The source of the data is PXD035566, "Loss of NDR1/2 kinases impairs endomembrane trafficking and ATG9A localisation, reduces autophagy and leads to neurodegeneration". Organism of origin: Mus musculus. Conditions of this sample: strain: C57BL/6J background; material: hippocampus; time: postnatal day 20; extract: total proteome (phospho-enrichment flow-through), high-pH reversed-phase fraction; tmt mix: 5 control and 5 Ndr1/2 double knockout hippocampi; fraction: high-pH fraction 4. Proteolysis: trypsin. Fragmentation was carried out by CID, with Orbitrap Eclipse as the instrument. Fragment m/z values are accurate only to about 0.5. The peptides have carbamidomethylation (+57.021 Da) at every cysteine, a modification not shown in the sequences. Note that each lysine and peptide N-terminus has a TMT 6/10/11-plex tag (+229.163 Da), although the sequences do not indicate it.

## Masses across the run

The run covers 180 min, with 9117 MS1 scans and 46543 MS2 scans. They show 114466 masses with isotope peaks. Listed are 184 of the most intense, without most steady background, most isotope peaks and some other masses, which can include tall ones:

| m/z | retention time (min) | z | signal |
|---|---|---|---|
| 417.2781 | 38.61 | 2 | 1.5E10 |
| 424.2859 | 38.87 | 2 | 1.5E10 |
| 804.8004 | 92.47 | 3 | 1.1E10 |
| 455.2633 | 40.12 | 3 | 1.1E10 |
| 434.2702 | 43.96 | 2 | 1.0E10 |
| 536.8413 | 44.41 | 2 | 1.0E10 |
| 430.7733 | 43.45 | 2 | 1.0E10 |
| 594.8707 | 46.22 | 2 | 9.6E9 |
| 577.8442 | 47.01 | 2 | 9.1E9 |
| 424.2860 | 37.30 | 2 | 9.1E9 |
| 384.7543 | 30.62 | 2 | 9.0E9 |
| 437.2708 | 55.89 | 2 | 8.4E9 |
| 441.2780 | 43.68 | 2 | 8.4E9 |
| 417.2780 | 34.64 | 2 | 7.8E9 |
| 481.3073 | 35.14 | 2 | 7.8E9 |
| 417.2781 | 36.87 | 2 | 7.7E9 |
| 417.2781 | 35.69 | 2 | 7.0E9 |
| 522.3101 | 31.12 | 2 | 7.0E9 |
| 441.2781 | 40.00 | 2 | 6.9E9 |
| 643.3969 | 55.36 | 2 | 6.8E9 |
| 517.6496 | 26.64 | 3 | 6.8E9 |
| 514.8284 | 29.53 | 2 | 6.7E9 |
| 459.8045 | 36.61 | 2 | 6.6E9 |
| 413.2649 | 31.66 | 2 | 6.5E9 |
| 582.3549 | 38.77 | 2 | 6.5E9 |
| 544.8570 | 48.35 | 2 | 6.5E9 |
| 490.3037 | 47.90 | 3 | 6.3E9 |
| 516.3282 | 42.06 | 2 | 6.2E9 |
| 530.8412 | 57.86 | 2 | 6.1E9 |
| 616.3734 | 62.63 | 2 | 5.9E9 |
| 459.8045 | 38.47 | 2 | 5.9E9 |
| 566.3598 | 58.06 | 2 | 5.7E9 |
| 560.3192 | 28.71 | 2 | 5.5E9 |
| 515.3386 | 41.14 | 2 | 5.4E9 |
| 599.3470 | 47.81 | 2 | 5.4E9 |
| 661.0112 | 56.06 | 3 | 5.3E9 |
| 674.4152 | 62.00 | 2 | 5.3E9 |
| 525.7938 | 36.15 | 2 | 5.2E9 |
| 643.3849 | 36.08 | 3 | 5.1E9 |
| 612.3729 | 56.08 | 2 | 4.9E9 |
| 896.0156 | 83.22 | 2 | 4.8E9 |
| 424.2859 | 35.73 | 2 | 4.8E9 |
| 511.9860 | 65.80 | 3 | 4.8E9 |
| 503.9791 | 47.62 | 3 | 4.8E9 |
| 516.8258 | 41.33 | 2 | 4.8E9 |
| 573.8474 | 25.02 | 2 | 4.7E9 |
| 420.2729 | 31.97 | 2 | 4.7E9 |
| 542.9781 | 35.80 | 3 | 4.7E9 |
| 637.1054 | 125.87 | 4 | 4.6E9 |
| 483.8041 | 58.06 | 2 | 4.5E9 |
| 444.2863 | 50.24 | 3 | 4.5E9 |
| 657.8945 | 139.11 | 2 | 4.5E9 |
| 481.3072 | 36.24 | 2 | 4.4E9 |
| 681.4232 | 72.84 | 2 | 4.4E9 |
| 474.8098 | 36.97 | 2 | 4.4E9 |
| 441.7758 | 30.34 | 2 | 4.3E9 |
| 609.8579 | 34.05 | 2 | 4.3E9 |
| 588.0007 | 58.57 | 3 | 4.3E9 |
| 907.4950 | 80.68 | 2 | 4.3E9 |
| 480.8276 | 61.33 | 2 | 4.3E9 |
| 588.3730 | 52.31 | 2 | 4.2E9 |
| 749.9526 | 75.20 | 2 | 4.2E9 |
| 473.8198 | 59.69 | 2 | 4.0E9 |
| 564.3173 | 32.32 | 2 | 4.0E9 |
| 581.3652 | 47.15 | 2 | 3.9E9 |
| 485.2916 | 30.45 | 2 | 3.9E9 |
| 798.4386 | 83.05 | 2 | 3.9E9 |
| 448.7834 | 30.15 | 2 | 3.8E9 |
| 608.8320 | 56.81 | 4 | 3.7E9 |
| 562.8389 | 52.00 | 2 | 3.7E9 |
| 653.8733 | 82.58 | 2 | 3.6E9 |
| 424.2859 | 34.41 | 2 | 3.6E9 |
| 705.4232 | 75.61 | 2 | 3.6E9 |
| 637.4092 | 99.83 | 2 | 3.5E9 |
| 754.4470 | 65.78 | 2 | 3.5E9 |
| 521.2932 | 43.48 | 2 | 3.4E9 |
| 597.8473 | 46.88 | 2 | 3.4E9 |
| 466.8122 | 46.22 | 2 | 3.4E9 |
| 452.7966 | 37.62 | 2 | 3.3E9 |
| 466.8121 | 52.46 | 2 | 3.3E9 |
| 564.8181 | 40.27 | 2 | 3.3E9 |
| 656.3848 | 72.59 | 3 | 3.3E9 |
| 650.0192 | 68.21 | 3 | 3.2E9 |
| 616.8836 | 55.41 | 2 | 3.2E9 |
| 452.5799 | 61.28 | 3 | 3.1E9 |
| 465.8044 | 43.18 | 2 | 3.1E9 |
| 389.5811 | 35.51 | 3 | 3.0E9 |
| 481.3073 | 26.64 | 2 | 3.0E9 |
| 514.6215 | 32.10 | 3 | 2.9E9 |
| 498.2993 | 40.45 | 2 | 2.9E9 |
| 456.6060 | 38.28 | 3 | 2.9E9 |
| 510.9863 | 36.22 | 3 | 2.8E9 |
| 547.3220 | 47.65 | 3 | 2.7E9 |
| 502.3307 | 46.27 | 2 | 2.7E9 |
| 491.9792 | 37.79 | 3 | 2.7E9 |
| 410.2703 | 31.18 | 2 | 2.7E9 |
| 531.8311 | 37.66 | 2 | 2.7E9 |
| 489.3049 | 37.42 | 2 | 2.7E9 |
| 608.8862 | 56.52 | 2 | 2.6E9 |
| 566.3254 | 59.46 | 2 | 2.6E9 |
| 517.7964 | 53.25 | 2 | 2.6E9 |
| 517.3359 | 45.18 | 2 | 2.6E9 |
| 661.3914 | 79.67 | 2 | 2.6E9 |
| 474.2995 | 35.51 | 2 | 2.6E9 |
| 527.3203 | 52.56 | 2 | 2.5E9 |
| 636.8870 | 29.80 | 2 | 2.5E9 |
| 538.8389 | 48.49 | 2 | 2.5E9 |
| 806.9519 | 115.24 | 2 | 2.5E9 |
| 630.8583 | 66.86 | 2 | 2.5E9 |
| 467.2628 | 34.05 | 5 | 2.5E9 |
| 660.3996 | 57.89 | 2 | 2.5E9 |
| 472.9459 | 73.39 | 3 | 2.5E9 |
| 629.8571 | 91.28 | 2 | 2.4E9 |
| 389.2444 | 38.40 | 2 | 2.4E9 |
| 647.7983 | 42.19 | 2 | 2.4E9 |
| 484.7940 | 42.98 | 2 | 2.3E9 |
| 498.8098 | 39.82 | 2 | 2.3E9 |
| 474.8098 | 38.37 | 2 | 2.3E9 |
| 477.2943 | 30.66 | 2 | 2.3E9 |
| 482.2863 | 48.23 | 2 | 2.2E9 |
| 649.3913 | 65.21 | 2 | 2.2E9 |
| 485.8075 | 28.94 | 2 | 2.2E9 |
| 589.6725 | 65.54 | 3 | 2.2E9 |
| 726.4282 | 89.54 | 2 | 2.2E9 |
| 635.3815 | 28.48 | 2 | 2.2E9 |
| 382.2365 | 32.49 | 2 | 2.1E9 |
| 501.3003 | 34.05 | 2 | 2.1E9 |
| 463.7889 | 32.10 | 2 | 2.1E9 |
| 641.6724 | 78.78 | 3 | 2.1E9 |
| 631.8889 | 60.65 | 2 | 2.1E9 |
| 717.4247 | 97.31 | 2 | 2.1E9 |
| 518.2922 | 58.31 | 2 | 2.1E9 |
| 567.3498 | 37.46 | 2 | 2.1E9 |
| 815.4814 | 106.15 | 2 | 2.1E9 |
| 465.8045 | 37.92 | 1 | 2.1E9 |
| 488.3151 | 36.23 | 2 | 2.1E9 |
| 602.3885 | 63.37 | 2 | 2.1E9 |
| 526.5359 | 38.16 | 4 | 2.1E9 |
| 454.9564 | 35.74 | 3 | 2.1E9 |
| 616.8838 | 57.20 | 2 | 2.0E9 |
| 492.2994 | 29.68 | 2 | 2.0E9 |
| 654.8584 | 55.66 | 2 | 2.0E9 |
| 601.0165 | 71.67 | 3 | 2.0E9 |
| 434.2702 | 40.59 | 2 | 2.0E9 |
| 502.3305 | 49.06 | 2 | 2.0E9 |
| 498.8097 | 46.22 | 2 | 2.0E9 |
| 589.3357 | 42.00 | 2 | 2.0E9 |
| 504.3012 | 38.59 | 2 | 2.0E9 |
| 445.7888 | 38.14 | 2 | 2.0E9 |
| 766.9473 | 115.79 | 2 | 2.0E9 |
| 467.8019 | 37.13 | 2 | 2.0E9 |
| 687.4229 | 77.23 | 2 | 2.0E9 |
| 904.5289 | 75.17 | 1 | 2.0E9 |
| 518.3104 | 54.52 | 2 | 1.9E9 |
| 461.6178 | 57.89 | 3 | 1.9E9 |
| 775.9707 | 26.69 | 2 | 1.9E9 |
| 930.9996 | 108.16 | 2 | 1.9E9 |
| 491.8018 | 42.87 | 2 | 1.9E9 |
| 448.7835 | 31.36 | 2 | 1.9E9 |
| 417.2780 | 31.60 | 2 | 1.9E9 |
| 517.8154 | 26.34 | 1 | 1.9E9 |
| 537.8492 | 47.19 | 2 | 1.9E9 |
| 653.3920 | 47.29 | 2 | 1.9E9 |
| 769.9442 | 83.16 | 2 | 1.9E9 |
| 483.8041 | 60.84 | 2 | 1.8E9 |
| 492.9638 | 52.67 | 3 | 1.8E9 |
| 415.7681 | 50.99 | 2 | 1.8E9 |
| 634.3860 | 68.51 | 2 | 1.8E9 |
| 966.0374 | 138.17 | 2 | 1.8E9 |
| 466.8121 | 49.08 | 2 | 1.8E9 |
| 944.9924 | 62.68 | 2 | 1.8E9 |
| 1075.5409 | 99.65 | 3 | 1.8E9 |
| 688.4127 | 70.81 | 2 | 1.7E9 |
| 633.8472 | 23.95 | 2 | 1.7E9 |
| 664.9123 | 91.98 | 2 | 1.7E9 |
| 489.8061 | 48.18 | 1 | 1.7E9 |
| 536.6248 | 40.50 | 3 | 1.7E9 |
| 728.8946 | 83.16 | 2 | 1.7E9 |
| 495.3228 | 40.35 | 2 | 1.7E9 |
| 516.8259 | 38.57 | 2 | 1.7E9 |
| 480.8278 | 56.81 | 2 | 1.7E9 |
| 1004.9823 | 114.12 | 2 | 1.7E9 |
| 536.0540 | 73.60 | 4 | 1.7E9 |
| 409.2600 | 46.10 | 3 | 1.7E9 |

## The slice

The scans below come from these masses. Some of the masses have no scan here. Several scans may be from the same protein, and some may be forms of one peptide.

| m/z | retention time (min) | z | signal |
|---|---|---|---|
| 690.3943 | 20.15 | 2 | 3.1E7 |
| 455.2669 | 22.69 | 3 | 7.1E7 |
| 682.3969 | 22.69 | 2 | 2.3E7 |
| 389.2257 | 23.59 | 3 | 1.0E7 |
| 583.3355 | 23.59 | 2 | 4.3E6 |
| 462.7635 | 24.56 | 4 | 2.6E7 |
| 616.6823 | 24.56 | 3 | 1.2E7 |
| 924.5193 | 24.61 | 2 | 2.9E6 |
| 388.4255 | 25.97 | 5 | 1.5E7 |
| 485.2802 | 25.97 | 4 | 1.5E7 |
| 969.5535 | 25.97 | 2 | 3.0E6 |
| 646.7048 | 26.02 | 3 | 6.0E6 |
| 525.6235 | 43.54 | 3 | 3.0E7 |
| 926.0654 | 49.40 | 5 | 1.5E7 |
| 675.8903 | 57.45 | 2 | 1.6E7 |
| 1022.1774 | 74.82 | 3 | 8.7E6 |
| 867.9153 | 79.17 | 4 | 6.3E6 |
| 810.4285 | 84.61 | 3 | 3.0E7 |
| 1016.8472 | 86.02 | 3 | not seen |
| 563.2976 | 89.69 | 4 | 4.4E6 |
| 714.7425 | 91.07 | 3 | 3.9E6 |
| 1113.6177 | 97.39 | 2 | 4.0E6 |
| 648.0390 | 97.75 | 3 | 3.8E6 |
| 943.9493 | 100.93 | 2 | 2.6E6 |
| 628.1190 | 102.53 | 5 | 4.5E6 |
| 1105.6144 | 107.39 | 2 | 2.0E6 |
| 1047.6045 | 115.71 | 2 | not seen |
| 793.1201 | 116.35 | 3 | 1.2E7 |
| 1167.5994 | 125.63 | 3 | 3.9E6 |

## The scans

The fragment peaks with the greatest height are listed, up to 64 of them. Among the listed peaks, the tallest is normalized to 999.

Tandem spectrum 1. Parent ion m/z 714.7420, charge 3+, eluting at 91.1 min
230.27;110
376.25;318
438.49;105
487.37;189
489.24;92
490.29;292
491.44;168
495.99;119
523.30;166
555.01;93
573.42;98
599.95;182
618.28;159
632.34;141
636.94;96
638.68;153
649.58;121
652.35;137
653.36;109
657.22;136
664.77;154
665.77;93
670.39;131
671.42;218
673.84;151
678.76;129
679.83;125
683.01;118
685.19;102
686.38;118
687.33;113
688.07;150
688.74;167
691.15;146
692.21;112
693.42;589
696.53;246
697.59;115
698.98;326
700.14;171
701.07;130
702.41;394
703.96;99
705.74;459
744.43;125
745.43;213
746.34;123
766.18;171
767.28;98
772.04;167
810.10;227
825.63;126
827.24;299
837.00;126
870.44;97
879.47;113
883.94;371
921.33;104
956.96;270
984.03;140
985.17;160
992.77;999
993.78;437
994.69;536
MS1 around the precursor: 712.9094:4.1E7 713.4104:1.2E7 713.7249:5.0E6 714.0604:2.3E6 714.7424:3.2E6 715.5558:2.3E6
Assigned peaks: y1 +K at 376.25, y5(2+) at 438.49, y9(2+) at 638.68, y12(2+) +GPL at 772.04, b5 at 657.22, b15(2+) at 883.94
Best candidate: AGIEGPLLASEVERDK (probable, 90%)

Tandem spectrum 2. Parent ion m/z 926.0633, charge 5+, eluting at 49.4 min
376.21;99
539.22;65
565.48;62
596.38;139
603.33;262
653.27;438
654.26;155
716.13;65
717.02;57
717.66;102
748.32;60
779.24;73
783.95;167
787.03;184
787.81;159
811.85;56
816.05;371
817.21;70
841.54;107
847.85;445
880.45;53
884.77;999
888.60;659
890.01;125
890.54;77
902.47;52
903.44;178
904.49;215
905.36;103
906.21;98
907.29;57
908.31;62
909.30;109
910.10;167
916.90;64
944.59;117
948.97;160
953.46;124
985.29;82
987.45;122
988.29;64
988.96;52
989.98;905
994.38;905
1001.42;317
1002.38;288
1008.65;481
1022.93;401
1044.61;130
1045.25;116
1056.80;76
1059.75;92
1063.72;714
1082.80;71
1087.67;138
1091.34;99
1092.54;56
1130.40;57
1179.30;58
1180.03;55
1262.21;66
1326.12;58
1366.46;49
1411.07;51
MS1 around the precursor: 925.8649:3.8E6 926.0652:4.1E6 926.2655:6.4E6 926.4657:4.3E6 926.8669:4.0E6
Assigned peaks: y1 +K at 376.21, y2 +Y at 539.22, y3 +G at 596.38, y4 +G at 653.27, y5 +Y at 816.05, y6 +S at 903.44, y8 +TS at 1091.34, y10 +QM[+15.9949] at 1366.46, y12(2+) +QQ at 811.85, b5 at 841.54, b11(2+) at 779.24, b12(2+) +H at 847.85, b13(2+) +I at 904.49, b20(2+) at 1262.21, b21(2+) +Q at 1326.12, b21(3+) at 884.77, b26(3+) at 1087.67, b14(2+) or b23-18(3+) at 953.46, y4 M+1 at 654.26, y5 M+1 at 817.21, y8 M+1 at 1092.54
Best candidate: RPTEQQQPQ[+0.9840]PHHIPTSAPVYQQPQQQQM[+15.9949]TSSYGGYK (outside chance, 25%); alternatively RPTEQQQ[+0.9840]PQPHHIPTSAPVYQQPQQQQM[+15.9949]TSSYGGYK (outside chance, 25%); alternatively RPTEQQ[+0.9840]QPQPHHIPTSAPVYQQPQQQQM[+15.9949]TSSYGGYK (outside chance, 25%); alternatively RPTEQ[+0.9840]QQPQPHHIPTSAPVYQQPQQQQM[+15.9949]TSSYGGYK (outside chance, 10%)

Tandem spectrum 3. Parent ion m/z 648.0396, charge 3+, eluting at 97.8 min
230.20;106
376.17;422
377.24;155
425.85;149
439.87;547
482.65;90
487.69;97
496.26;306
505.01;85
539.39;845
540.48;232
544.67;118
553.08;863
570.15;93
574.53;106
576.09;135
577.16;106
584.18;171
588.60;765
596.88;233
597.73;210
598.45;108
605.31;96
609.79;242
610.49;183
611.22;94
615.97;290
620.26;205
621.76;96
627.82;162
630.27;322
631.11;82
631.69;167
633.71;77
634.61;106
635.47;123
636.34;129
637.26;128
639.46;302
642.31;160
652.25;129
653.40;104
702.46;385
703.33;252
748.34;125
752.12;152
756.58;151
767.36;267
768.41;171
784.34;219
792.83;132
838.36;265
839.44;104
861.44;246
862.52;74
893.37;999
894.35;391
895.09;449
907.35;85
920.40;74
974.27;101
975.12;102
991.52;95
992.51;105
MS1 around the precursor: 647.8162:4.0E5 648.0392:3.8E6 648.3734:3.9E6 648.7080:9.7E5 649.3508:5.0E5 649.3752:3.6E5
Assigned peaks: y1 +K at 376.17, y2 +Y at 539.39, y3 +I at 652.25, y4 +D at 767.36, y5 +A at 838.36, b5(2+) at 439.87, b6 +L at 991.52, b6(2+) at 496.26, b7(2+) +I at 553.08, b8(2+) +A at 588.60, b10(2+) +DI at 702.46, b5-17 at 861.44, y1 M+1 at 377.24, y2 M+1 at 540.48, y4 M+1 at 768.41, y5 M+1 at 839.44, b5-17 M+1 at 862.52
Best candidate: AERYELIADIYK (secure, 99%)

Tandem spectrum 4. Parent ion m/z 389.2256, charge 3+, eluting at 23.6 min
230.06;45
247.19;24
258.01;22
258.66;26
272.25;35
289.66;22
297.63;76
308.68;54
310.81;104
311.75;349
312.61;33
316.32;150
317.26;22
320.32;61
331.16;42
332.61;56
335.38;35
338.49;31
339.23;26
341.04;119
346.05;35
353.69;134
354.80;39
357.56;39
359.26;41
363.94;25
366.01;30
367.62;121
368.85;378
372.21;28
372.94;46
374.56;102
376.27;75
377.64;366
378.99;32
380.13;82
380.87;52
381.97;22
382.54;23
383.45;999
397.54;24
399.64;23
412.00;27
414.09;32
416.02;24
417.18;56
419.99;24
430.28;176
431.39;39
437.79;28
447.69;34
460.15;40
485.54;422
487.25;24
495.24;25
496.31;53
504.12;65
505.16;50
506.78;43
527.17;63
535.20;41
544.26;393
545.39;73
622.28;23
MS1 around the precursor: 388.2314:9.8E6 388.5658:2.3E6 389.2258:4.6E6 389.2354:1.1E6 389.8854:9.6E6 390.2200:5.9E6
Assigned peaks: y2 +PR at 272.25, y4 +GT at 430.28, y5 +N at 544.26, y6(2+) +H at 341.04, b3 +ALA at 485.54, b4(2+) +H at 311.75, b5(2+) +N at 368.85, y7-18(2+) at 367.62, p-18(3+) at 383.45, y4 M+1 at 431.39, y5 M+1 at 545.39
Best candidate: ALAHNGTPR (secure, 99%)

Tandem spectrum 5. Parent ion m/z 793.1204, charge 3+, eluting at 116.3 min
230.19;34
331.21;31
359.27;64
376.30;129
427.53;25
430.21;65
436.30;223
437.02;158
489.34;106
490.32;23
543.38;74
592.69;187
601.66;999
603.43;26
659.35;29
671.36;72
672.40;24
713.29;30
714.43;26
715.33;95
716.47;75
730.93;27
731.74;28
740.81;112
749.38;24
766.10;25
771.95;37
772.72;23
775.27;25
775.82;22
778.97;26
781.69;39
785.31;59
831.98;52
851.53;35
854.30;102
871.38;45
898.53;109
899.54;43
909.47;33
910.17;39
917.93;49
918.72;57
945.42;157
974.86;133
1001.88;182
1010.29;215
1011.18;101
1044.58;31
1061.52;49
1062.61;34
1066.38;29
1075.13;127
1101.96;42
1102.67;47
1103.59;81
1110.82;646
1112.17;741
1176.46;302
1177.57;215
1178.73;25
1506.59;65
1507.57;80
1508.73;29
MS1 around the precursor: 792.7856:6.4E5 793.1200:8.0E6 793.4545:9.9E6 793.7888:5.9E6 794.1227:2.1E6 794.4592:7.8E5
Assigned peaks: y1 +K at 376.30, y2 +I at 489.34, y4 +LL at 715.33, y5(2+) +R at 436.30, y8(2+) +QSD at 601.66, y10(2+) +YD at 740.81, y12(2+) +NI at 854.30, y13(2+) +Q at 917.93, y14(2+) +L at 974.86, y15(2+) +A at 1010.29, b2 +EA at 430.21, b3 +L at 543.38, b4 +Q at 671.36, b5 +N at 785.31, b6 +I at 898.53, b7 +Y at 1061.52, b8 +D at 1176.46, b11 +QSD at 1506.59, b12(2+) +R at 831.98, b14(2+) +LL at 945.42, b7-17 at 1044.58, a1 at 331.21, b15(2+) or y15-17(2+) at 1001.88, y2 M+1 at 490.32, b4 M+1 at 672.40, b6 M+1 at 899.54, b7 M+1 at 1062.61, b8 M+1 at 1177.57
Best candidate: EALQNIYDQSDRLLIK (secure, 99%)

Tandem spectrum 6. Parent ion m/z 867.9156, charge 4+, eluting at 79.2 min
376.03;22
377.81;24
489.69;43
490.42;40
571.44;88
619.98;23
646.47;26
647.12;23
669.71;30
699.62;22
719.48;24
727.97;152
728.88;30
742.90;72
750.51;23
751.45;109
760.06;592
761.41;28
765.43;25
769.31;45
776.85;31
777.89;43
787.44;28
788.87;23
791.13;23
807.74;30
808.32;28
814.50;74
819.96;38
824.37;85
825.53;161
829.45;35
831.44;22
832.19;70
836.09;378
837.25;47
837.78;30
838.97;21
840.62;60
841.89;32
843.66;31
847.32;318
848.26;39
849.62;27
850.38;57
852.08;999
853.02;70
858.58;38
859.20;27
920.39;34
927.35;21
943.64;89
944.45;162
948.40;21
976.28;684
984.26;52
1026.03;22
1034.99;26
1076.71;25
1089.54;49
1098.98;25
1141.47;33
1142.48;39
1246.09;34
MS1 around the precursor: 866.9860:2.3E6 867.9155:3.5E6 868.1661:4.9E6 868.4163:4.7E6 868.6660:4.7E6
Assigned peaks: y12(2+) at 760.06, y20(2+) at 1246.09, b2 +YK at 750.51, b3 +V at 849.62, b5(2+) +EY at 571.44, b9(2+) at 824.37, b12(2+) +STD at 976.28
Best candidate: YKVEYPVM[+15.9949]YSTDPENGHM[+15.9949]FNCIQR (secure, 99%)

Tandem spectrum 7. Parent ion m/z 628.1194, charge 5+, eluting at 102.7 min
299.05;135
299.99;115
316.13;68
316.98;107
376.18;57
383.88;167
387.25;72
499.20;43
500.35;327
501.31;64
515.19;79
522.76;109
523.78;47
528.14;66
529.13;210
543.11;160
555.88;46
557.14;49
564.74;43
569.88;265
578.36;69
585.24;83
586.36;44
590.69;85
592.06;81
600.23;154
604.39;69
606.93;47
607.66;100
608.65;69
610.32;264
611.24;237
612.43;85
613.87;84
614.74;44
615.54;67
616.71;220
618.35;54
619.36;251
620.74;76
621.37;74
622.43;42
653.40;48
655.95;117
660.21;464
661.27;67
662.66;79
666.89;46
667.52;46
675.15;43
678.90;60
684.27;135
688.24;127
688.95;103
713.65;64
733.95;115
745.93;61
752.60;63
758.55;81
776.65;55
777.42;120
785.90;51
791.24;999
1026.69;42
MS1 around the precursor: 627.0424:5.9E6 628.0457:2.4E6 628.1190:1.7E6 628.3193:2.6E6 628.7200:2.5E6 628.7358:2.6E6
Assigned peaks: y3 +VIR at 387.25, y4 +L at 500.35, y6(2+) +HE at 383.88, y13(3+) at 529.13, b8(2+) at 569.88, b16(2+) at 1026.69, b17(3+) +F at 733.95, b19(3+) +GD at 791.24, y4 M+1 at 501.31
Best candidate: RFMGNSSEDALDRELTFGDHELVIR (probable, 90%)

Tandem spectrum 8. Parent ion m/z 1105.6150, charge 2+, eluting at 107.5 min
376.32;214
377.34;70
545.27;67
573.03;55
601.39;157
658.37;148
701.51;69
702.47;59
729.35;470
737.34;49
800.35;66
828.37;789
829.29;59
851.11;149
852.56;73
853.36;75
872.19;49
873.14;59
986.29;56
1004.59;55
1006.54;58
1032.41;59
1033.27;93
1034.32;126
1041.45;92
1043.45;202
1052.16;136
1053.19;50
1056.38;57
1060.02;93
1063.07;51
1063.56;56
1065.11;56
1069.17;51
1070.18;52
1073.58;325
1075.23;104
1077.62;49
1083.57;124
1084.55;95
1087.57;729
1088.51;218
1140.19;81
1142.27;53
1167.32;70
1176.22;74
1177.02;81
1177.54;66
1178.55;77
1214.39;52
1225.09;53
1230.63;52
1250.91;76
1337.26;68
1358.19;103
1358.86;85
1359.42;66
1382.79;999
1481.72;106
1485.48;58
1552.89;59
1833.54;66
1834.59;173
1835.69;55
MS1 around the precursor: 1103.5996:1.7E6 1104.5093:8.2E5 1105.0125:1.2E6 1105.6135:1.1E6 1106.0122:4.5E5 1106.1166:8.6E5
Assigned peaks: y1 +K at 376.32, y3 +PQ at 601.39, y7 at 1043.45, y11 at 1382.79, y12 +V at 1481.72, y13 +A at 1552.89, b3 +DEA at 545.27, b4 +L at 658.37, b5 +A at 729.35, b6 +V at 828.37, a5 at 701.51, a6 at 800.35, y1 M+1 at 377.34, b6 M+1 at 829.29
Best candidate: DEALAVPAGNPLMTPQK (secure, 99%)

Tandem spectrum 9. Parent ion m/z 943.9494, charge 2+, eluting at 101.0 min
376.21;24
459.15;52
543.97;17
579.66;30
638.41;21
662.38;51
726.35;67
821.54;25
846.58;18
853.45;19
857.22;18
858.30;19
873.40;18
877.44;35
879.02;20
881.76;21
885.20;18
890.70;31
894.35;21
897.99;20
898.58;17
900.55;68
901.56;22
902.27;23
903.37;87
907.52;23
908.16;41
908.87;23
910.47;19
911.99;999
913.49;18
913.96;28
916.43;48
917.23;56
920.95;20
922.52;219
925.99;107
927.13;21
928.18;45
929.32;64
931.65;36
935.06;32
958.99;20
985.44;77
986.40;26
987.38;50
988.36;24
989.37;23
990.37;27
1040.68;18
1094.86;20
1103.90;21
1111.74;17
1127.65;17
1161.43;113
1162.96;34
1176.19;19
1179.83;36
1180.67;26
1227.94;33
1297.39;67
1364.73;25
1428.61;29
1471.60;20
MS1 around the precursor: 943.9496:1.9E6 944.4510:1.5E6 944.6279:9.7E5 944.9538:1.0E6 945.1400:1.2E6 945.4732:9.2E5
Assigned peaks: y6 at 726.35, y13 at 1428.61, b2 +ND at 459.15, b9 at 1161.43, p-18(2+) at 935.06
Best candidate: NDGACVISDFGLSM[+15.9949]R (probable, 90%)

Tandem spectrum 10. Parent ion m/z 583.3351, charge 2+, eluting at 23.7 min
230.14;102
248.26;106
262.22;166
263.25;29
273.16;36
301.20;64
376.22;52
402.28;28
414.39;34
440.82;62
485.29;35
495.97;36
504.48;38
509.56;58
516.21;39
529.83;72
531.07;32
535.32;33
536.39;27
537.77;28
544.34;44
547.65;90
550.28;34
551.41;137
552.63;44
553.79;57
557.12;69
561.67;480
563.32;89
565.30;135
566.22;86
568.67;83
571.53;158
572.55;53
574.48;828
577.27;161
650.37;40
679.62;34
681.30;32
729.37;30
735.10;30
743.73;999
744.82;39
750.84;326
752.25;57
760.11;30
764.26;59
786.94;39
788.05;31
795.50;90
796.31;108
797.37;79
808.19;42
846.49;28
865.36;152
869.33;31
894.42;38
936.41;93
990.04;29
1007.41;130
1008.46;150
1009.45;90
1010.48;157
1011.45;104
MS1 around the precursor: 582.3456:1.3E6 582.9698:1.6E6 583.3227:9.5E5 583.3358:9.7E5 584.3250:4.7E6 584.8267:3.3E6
Assigned peaks: y5 at 544.34, y6 +H at 681.30, y7 +A at 752.25, y8 +L at 865.36, b1 +A at 301.20, b2 +L at 414.39, b3 +A at 485.29, b7 at 894.42, p-18(2+) at 574.48
Best candidate: ALAHNGTPR (secure, 98%)

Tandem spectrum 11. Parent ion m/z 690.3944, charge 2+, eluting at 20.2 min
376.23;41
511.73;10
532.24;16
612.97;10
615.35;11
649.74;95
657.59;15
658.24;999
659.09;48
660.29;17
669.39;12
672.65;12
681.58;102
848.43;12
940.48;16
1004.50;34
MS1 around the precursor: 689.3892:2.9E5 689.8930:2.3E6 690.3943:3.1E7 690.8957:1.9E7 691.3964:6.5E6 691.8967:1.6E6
Assigned peaks: y1 +K at 376.23, b6 at 1004.50, p-18(2+) at 681.58
Best candidate: REGM[+15.9949]ERK (favoured, 75%)

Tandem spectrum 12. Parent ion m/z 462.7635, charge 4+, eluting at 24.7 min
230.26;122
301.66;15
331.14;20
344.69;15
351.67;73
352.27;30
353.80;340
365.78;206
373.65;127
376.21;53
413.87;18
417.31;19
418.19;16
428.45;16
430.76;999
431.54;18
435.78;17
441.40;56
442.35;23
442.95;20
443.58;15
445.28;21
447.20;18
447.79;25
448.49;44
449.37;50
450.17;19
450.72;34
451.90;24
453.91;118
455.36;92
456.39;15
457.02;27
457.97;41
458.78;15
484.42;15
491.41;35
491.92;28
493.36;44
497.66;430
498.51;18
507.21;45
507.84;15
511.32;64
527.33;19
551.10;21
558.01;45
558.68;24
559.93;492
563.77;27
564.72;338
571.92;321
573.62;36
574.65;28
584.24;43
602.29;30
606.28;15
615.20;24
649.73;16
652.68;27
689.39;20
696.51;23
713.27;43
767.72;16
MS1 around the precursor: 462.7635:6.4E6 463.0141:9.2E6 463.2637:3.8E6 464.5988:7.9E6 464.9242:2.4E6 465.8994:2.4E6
Assigned peaks: y1 +K at 376.21, y4(2+) +SSR at 353.80, y7(2+) +SVE at 511.32, y8(2+) +P at 559.93, y8(3+) at 373.65, y11(2+) +SGE at 696.51, b5(2+) at 365.78, b9(2+) at 571.92
Best candidate: RASGEPSVESSRK (secure, 99%)

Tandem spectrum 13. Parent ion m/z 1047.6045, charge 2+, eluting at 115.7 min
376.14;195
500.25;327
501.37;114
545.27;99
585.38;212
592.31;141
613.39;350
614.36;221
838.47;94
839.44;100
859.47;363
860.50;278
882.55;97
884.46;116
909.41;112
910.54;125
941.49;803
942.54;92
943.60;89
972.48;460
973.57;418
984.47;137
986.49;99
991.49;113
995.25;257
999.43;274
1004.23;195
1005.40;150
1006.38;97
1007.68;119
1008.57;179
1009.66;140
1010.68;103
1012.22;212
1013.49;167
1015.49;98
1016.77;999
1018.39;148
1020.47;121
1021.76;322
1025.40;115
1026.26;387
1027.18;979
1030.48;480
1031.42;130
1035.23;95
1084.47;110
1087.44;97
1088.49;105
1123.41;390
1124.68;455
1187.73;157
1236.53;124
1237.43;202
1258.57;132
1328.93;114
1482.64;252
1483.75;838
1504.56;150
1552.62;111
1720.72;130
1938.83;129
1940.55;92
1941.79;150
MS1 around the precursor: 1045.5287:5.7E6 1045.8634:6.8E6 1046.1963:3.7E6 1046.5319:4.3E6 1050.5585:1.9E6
Assigned peaks: none made
Best candidate: none found

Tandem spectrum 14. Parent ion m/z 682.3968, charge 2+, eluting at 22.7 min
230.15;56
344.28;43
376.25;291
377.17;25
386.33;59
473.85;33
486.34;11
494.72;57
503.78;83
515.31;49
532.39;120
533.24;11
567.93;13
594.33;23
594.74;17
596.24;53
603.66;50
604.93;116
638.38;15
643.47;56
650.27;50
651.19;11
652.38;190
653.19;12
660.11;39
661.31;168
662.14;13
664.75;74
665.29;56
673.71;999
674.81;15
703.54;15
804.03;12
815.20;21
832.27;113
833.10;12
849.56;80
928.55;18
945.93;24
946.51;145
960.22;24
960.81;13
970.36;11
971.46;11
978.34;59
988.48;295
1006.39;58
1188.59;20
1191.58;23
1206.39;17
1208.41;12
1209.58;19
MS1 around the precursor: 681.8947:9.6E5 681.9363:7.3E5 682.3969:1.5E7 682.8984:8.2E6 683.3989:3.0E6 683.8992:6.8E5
Assigned peaks: y1 +K at 376.25, y2 +R at 532.39, y3 +E at 661.31, y5 +GM at 849.56, y6 +E at 978.34, b1 +R at 386.33, b5 at 832.27, b6 +R at 988.48, y3-18 at 643.47, p-18(2+) at 673.71, y1 M+1 at 377.17, y2 M+1 at 533.24, y3 M+1 at 662.14, b5 M+1 at 833.10
Best candidate: REGMERK (probable, 90%)

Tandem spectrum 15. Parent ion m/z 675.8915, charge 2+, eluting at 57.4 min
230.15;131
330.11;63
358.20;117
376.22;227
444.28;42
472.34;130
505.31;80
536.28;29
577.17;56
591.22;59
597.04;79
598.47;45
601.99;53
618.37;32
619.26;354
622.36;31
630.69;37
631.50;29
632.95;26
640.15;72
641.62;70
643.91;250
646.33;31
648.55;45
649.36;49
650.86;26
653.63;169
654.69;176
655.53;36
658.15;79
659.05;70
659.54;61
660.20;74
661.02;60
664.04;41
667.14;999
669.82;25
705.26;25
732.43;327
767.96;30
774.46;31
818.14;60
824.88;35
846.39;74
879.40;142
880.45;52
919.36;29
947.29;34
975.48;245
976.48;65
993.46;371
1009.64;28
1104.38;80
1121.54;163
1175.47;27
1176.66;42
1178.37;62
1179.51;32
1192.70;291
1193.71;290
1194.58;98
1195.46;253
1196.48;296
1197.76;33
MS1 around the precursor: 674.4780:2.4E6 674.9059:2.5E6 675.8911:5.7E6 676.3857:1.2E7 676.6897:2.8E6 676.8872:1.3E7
Assigned peaks: y1 +K at 376.22, y2 +E at 505.31, y4 +IN at 732.43, y5 +F at 879.40, y6 +N at 993.46, b1 +Q at 358.20, b2 +N at 472.34, b5 +FIN at 846.39, b6 +E at 975.48, a1 at 330.11, a2 at 444.28, a3 at 591.22, b3 or y3 at 619.26, p-18(2+) at 667.14, y5 M+1 at 880.45
Best candidate: QNFINEK (probable, 95%)

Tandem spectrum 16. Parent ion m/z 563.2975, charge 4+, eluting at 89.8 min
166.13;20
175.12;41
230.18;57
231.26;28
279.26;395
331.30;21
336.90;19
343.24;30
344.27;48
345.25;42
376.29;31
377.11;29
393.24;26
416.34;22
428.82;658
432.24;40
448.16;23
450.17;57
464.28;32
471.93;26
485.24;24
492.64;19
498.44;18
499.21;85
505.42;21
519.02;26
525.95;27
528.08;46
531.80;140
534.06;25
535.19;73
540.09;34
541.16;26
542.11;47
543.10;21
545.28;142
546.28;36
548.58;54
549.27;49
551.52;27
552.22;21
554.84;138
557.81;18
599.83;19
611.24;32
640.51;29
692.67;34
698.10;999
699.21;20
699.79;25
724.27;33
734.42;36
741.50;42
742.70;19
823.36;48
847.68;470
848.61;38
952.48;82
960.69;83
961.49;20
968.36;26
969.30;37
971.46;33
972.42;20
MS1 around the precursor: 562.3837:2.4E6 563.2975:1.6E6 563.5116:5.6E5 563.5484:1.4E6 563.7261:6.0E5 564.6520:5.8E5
Assigned peaks: y1 +R at 175.12, y2 +R at 331.30, y4(2+) +PE at 279.26, y7(2+) +SPD at 428.82, y8 +D at 971.46, b8(2+) at 640.51, b9(2+) +D at 698.10, b10(2+) +S at 741.50, b12(2+) +PD at 847.68, b14(2+) +PE at 960.69, b6-17 at 952.48, y8 M+1 at 972.42
Best candidate: DRLLIEFYDSPDPERR (secure, 99%)

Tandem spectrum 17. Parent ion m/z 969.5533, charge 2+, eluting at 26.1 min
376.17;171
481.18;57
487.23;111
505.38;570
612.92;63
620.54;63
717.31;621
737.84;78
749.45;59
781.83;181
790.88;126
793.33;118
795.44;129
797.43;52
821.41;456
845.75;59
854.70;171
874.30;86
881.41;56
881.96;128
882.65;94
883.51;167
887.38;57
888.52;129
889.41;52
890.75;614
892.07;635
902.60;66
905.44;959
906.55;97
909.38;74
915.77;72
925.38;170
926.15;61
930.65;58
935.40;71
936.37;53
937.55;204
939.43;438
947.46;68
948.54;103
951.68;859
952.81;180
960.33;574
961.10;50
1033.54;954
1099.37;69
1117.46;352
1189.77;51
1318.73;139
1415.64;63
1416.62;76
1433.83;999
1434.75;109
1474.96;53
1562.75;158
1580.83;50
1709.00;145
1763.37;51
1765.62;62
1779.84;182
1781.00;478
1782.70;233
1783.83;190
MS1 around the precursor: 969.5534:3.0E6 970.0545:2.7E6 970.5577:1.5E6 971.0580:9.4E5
Assigned peaks: y1 +K at 376.17, y2 +E at 505.38, y4 +ED at 749.45, y5 +R at 905.44, y7 +PD at 1117.46, y8(2+) +K at 737.84, b3 +PHK at 821.41, b5 +PD at 1033.54, b6 +R at 1189.77, b7 +E at 1318.73, b8 +D at 1433.83, b8(2+) at 717.31, b9 +E at 1562.75, b9(2+) at 781.83, y2-18 at 487.23, y5-18 at 887.38, y7-18 at 1099.37, y9-18(2+) at 797.43, b8-18 at 1415.64, b8-17 at 1416.62, a3 at 793.33, p-18(2+) at 960.33, y5 M+1 at 906.55, b8 M+1 at 1434.75
Best candidate: PHKPDREDEK (secure, 99%)

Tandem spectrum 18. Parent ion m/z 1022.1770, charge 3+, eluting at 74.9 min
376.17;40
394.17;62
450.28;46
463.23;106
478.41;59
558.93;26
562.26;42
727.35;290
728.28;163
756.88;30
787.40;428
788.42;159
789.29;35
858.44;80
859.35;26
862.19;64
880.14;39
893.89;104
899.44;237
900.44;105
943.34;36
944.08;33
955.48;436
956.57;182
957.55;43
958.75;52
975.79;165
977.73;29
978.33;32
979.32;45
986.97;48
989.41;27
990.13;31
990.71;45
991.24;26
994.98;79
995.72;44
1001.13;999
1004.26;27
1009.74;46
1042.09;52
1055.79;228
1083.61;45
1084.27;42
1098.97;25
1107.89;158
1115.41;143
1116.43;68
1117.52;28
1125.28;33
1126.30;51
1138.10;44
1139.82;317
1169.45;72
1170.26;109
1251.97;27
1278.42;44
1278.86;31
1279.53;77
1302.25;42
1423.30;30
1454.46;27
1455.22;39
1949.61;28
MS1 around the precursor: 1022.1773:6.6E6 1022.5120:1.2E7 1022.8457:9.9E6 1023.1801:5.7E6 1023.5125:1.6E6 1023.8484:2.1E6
Assigned peaks: y1 +K at 376.17, y2 +S at 463.23, y3 +V at 562.26, y5 +PQ at 787.40, y5(2+) at 394.17, y7 +PA at 955.48, y7(2+) at 478.41, y8 +C at 1115.41, y19(2+) at 1083.61, y21(2+) +GD at 1169.45, b4 at 727.35, b6 +GD at 899.44, b6(2+) at 450.28, b16(2+) at 893.89, b17(2+) +Y at 975.79, b18(2+) +C at 1055.79, b20(2+) +PA at 1139.82, b22(2+) +PQ at 1251.97, b10-17 at 1279.53, b4 M+1 at 728.28, y5 M+1 at 788.42, b6 M+1 at 900.44, y7 M+1 at 956.57, y8 M+1 at 1116.43
Best candidate: RLLDGDEGPNTGGM[+15.9949]GAYCPAPQVSK (secure, 99%)

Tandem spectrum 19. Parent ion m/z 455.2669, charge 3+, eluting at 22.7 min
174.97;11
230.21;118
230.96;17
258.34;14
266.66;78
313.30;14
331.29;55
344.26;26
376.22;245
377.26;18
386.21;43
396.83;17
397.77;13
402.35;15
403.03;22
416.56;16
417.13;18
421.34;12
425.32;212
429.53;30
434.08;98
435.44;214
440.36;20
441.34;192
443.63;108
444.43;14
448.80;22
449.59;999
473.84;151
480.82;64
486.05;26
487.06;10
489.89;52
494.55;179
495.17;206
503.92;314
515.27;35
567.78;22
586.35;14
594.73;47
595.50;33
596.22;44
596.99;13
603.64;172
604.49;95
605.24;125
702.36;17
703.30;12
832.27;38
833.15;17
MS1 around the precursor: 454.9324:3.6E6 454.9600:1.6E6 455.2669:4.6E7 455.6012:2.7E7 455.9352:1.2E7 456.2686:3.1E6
Same neutral mass as scan 14, at another charge and at about the same time. Shared peaks include that scan's b1, b5 and y1.
Assigned peaks: y1 +K at 376.22, y2(2+) +R at 266.66, y3(2+) +E at 331.29, y5(2+) +GM at 425.32, y6(2+) +E at 489.89, b1 +R at 386.21, b5 at 832.27, b6(2+) +R at 495.17, y6-18(2+) at 480.82, p-18(3+) at 449.59, y1 M+1 at 377.26, b5 M+1 at 833.15
Best candidate: REGMERK (secure, 99%)

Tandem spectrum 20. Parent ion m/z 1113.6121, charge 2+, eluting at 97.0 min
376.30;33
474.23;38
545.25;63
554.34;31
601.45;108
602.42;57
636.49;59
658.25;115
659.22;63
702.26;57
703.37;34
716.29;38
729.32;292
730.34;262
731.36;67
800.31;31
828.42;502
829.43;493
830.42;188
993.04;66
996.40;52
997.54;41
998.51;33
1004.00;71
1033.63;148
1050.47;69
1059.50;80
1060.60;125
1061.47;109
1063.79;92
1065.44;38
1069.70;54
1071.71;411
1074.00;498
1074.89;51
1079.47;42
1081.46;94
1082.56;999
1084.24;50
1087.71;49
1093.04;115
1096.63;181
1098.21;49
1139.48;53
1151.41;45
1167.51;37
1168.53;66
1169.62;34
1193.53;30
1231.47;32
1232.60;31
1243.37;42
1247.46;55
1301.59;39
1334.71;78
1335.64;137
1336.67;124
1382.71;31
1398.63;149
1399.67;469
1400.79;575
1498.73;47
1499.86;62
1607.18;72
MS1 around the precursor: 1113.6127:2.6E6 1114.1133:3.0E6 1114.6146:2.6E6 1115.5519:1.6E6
Against scan 8, the neutral mass is about 15.99 Da heavier. Recurring here: scan 8's b3, b4, b5, b6, y1 and y3. Shifted by that mass: scan 8's y7 to 1059.50, y11 to 1398.63.
Assigned peaks: y1 +K at 376.30, y3 +PQ at 601.45, y4 +T at 702.26, y7 +PLM[+15.9949] at 1059.50, y10 +AGN at 1301.59, y11 +P at 1398.63, b2 +DE at 474.23, b3 +A at 545.25, b4 +L at 658.25, b5 +A at 729.32, b6 +V at 828.42, b8 +PA at 996.40, b10 +GN at 1167.51, a6 at 800.31, y3 M+1 at 602.42, b4 M+1 at 659.22, y4 M+1 at 703.37, b8 M+1 at 997.54
Best candidate: DEALAVPAGNPLM[+15.9949]TPQK (probable, 90%)

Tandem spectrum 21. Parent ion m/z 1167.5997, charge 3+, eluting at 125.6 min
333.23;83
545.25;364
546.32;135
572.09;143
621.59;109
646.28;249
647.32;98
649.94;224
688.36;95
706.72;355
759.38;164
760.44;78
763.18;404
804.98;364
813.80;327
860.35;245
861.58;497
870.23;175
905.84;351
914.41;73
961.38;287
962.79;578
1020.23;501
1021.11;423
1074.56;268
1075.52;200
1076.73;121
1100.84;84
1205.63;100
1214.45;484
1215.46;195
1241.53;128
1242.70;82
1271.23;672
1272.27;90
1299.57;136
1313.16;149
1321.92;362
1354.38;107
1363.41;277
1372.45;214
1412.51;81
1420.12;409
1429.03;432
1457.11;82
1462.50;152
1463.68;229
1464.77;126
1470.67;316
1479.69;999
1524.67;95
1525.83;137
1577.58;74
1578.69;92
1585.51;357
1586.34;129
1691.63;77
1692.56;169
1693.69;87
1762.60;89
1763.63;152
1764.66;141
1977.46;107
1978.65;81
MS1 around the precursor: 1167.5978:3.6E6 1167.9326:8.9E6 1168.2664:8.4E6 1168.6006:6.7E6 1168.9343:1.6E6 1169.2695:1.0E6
Assigned peaks: y3 +TGR at 333.23, y5 +PD at 545.25, y6 +T at 646.28, y7 +L at 759.38, y8 +T at 860.35, y9 +T at 961.38, y10 +L at 1074.56, y14 at 1577.58, y15 +N at 1691.63, b4 at 688.36, b6 +PE at 914.41, b8(2+) +NN at 572.09, b9 +V at 1241.53, b9(2+) at 621.59, b10(2+) +G at 649.94, b11(2+) +L at 706.72, b12 +I at 1524.67, b12(2+) at 763.18, b13(2+) +T at 813.80, b14(2+) +L at 870.23, b15(2+) +A at 905.84, b16(2+) +N at 962.79, b17(2+) +D at 1020.23, b20(2+) +CEV at 1214.45, y6 M+1 at 647.32, y7 M+1 at 760.44, y10 M+1 at 1075.52, b9 M+1 at 1242.70
Best candidate: TRSNPENNVGLITLANDCEVLTTLTPDTGR (secure, 99%)

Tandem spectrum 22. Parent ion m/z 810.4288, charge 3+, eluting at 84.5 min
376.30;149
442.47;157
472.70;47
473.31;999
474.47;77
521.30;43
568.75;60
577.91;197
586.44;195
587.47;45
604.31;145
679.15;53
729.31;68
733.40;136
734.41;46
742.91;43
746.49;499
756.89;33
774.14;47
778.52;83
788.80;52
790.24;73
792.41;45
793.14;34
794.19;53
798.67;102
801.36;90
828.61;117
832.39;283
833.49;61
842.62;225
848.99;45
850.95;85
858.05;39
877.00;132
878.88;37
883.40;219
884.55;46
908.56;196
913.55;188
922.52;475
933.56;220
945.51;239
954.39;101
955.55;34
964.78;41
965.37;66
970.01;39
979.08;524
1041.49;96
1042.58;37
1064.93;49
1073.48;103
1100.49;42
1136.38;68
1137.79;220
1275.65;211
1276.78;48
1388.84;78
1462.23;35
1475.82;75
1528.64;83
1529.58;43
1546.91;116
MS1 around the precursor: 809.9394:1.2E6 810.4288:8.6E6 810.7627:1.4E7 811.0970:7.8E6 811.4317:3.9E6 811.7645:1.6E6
Assigned peaks: y1 +K at 376.30, y2 +P at 473.31, y3 +I at 586.44, y4 +C at 746.49, y5 +H at 883.40, y5(2+) at 442.47, y7 +SA at 1041.49, y7(2+) at 521.30, y8(2+) +L at 577.91, y10(2+) +SD at 679.15, y11(2+) +Q at 742.91, y13(2+) +VL at 848.99, b4 at 604.31, b5 +E at 733.40, b6 +V at 832.39, b7 +L at 945.51, b8 +Q at 1073.48, b10 +SD at 1275.65, b11 +L at 1388.84, b12 +S at 1475.82, b13 +A at 1546.91, b13(2+) at 774.14, b14(2+) +H at 842.62, b15(2+) +C at 922.52, b16(2+) +I at 979.08, b16-18(2+) at 970.01, y14(2+) or b15-18(2+) at 913.55, y2 M+1 at 474.47, y3 M+1 at 587.47, b5 M+1 at 734.41, y5 M+1 at 884.55, y7 M+1 at 1042.58, b10 M+1 at 1276.78
Best candidate: ATSDEVLQSDLSAHCIPK (secure, 99%)

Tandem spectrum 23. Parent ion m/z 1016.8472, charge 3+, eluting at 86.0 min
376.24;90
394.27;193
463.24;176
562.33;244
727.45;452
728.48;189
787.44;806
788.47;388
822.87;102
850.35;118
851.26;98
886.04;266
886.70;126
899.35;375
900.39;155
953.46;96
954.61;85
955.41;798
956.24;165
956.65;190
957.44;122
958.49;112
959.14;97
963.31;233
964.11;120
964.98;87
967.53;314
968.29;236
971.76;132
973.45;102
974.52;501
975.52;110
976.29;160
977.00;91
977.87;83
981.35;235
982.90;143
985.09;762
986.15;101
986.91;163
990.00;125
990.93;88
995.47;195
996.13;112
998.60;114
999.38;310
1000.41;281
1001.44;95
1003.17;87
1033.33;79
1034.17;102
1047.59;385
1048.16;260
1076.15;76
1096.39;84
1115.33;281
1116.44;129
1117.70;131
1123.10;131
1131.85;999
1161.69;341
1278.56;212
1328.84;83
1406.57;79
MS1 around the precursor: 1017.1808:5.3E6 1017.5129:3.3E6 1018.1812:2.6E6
Compared with scan 18, the neutral mass is about 15.99 Da lighter. Recurring here: that scan's b6, y1, y2, y3, y5, y5(2+), y7 and y8. Moved by the same mass, divided by the ion's charge: that scan's b16(2+) to 886.04, b17(2+) to 967.53, b18(2+) to 1047.59, b20(2+) to 1131.85, y21(2+) to 1161.69.
Assigned peaks: y1 +K at 376.24, y2 +S at 463.24, y3 +V at 562.33, y5 +PQ at 787.44, y5(2+) at 394.27, y7 +PA at 955.41, y8 +C at 1115.33, y9 +Y at 1278.56, y11 +GA at 1406.57, y17(2+) at 982.90, y21(2+) at 1161.69, b4 at 727.45, b6 +GD at 899.35, b15(2+) at 850.35, b16(2+) +A at 886.04, b17(2+) +Y at 967.53, b18(2+) +C at 1047.59, b19(2+) +P at 1096.39, b20(2+) +A at 1131.85, b4 M+1 at 728.48, y5 M+1 at 788.47, b6 M+1 at 900.39, y7 M+1 at 956.24, y8 M+1 at 1116.44
Best candidate: RLLDGDEGPNTGGMGAYCPAPQVSK (secure, 99%)

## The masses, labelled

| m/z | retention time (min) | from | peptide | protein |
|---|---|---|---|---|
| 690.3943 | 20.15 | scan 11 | REGM[+15.9949]ERK (uncertain) | Mdh1, if the peptide is right |
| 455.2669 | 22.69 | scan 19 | REGMERK | Mdh1 |
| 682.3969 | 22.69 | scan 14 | REGMERK | Mdh1 |
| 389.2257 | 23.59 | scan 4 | ALAHNGTPR | Rragc |
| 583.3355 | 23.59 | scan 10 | ALAHNGTPR | Rragc |
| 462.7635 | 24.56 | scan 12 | RASGEPSVESSRK | Dpysl2 |
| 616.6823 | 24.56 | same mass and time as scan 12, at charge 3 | RASGEPSVESSRK | Dpysl2 |
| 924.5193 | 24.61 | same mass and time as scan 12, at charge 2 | RASGEPSVESSRK | Dpysl2 |
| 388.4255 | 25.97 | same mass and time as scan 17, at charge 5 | PHKPDREDEK | Ppm1e |
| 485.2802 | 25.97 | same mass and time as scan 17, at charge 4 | PHKPDREDEK | Ppm1e |
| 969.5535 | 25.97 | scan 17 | PHKPDREDEK | Ppm1e |
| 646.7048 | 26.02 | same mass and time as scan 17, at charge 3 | PHKPDREDEK | Ppm1e |
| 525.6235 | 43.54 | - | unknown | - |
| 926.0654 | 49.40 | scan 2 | RPTEQQQPQ[+0.9840]PHHIPTSAPVYQQPQQQQM[+15.9949]TSSYGGYK (site uncertain) | Lasp1 |
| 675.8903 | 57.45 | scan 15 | QNFINEK | Bmpr2 |
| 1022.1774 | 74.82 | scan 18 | RLLDGDEGPNTGGM[+15.9949]GAYCPAPQVSK | Gart |
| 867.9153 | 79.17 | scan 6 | YKVEYPVM[+15.9949]YSTDPENGHM[+15.9949]FNCIQR | Mgst3 |
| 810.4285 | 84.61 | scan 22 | ATSDEVLQSDLSAHCIPK | Ppm1e |
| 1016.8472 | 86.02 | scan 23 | RLLDGDEGPNTGGMGAYCPAPQVSK | Gart |
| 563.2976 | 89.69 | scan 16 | DRLLIEFYDSPDPERR | Agpat5 |
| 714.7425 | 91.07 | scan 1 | AGIEGPLLASEVERDK | Son |
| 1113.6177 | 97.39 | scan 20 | DEALAVPAGNPLM[+15.9949]TPQK | Dock9 |
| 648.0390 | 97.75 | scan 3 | AERYELIADIYK | Dock9 |
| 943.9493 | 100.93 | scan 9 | NDGACVISDFGLSM[+15.9949]R | Bmpr2 |
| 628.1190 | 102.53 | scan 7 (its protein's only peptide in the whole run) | RFMGNSSEDALDRELTFGDHELVIR | Slc9a6 (rests on one peptide) |
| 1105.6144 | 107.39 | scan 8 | DEALAVPAGNPLMTPQK | Dock9 |
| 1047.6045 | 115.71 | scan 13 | unknown | - |
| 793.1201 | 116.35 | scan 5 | EALQNIYDQSDRLLIK | Dpysl2 |
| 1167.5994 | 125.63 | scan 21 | TRSNPENNVGLITLANDCEVLTTLTPDTGR | Psmd4 |

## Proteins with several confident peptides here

- Scans 3, 8 and 20: 2 peptides of Dedicator of cytokinesis protein 9 (Dock9, Q8BIK4). These scans cover residues 1207-1223 and 1714-1725 of its 2055 residues.
- Scans 5 and 12: 2 peptides of Dihydropyrimidinase-related protein 2 (Dpysl2, A0AAQ4VMY7). These scans cover residues 84-96 and 106-121 of its 673 residues.
- Scans 9 and 15: 2 peptides of Bone morphogenetic protein receptor type-2 (Bmpr2, O35607). These scans cover residues 238-244 and 343-357 of its 1038 residues.
- Scans 17 and 22: 2 peptides of Protein phosphatase 1E (Ppm1e, Q80TL0). These scans cover residues 165-182 and 363-372 of its 749 residues.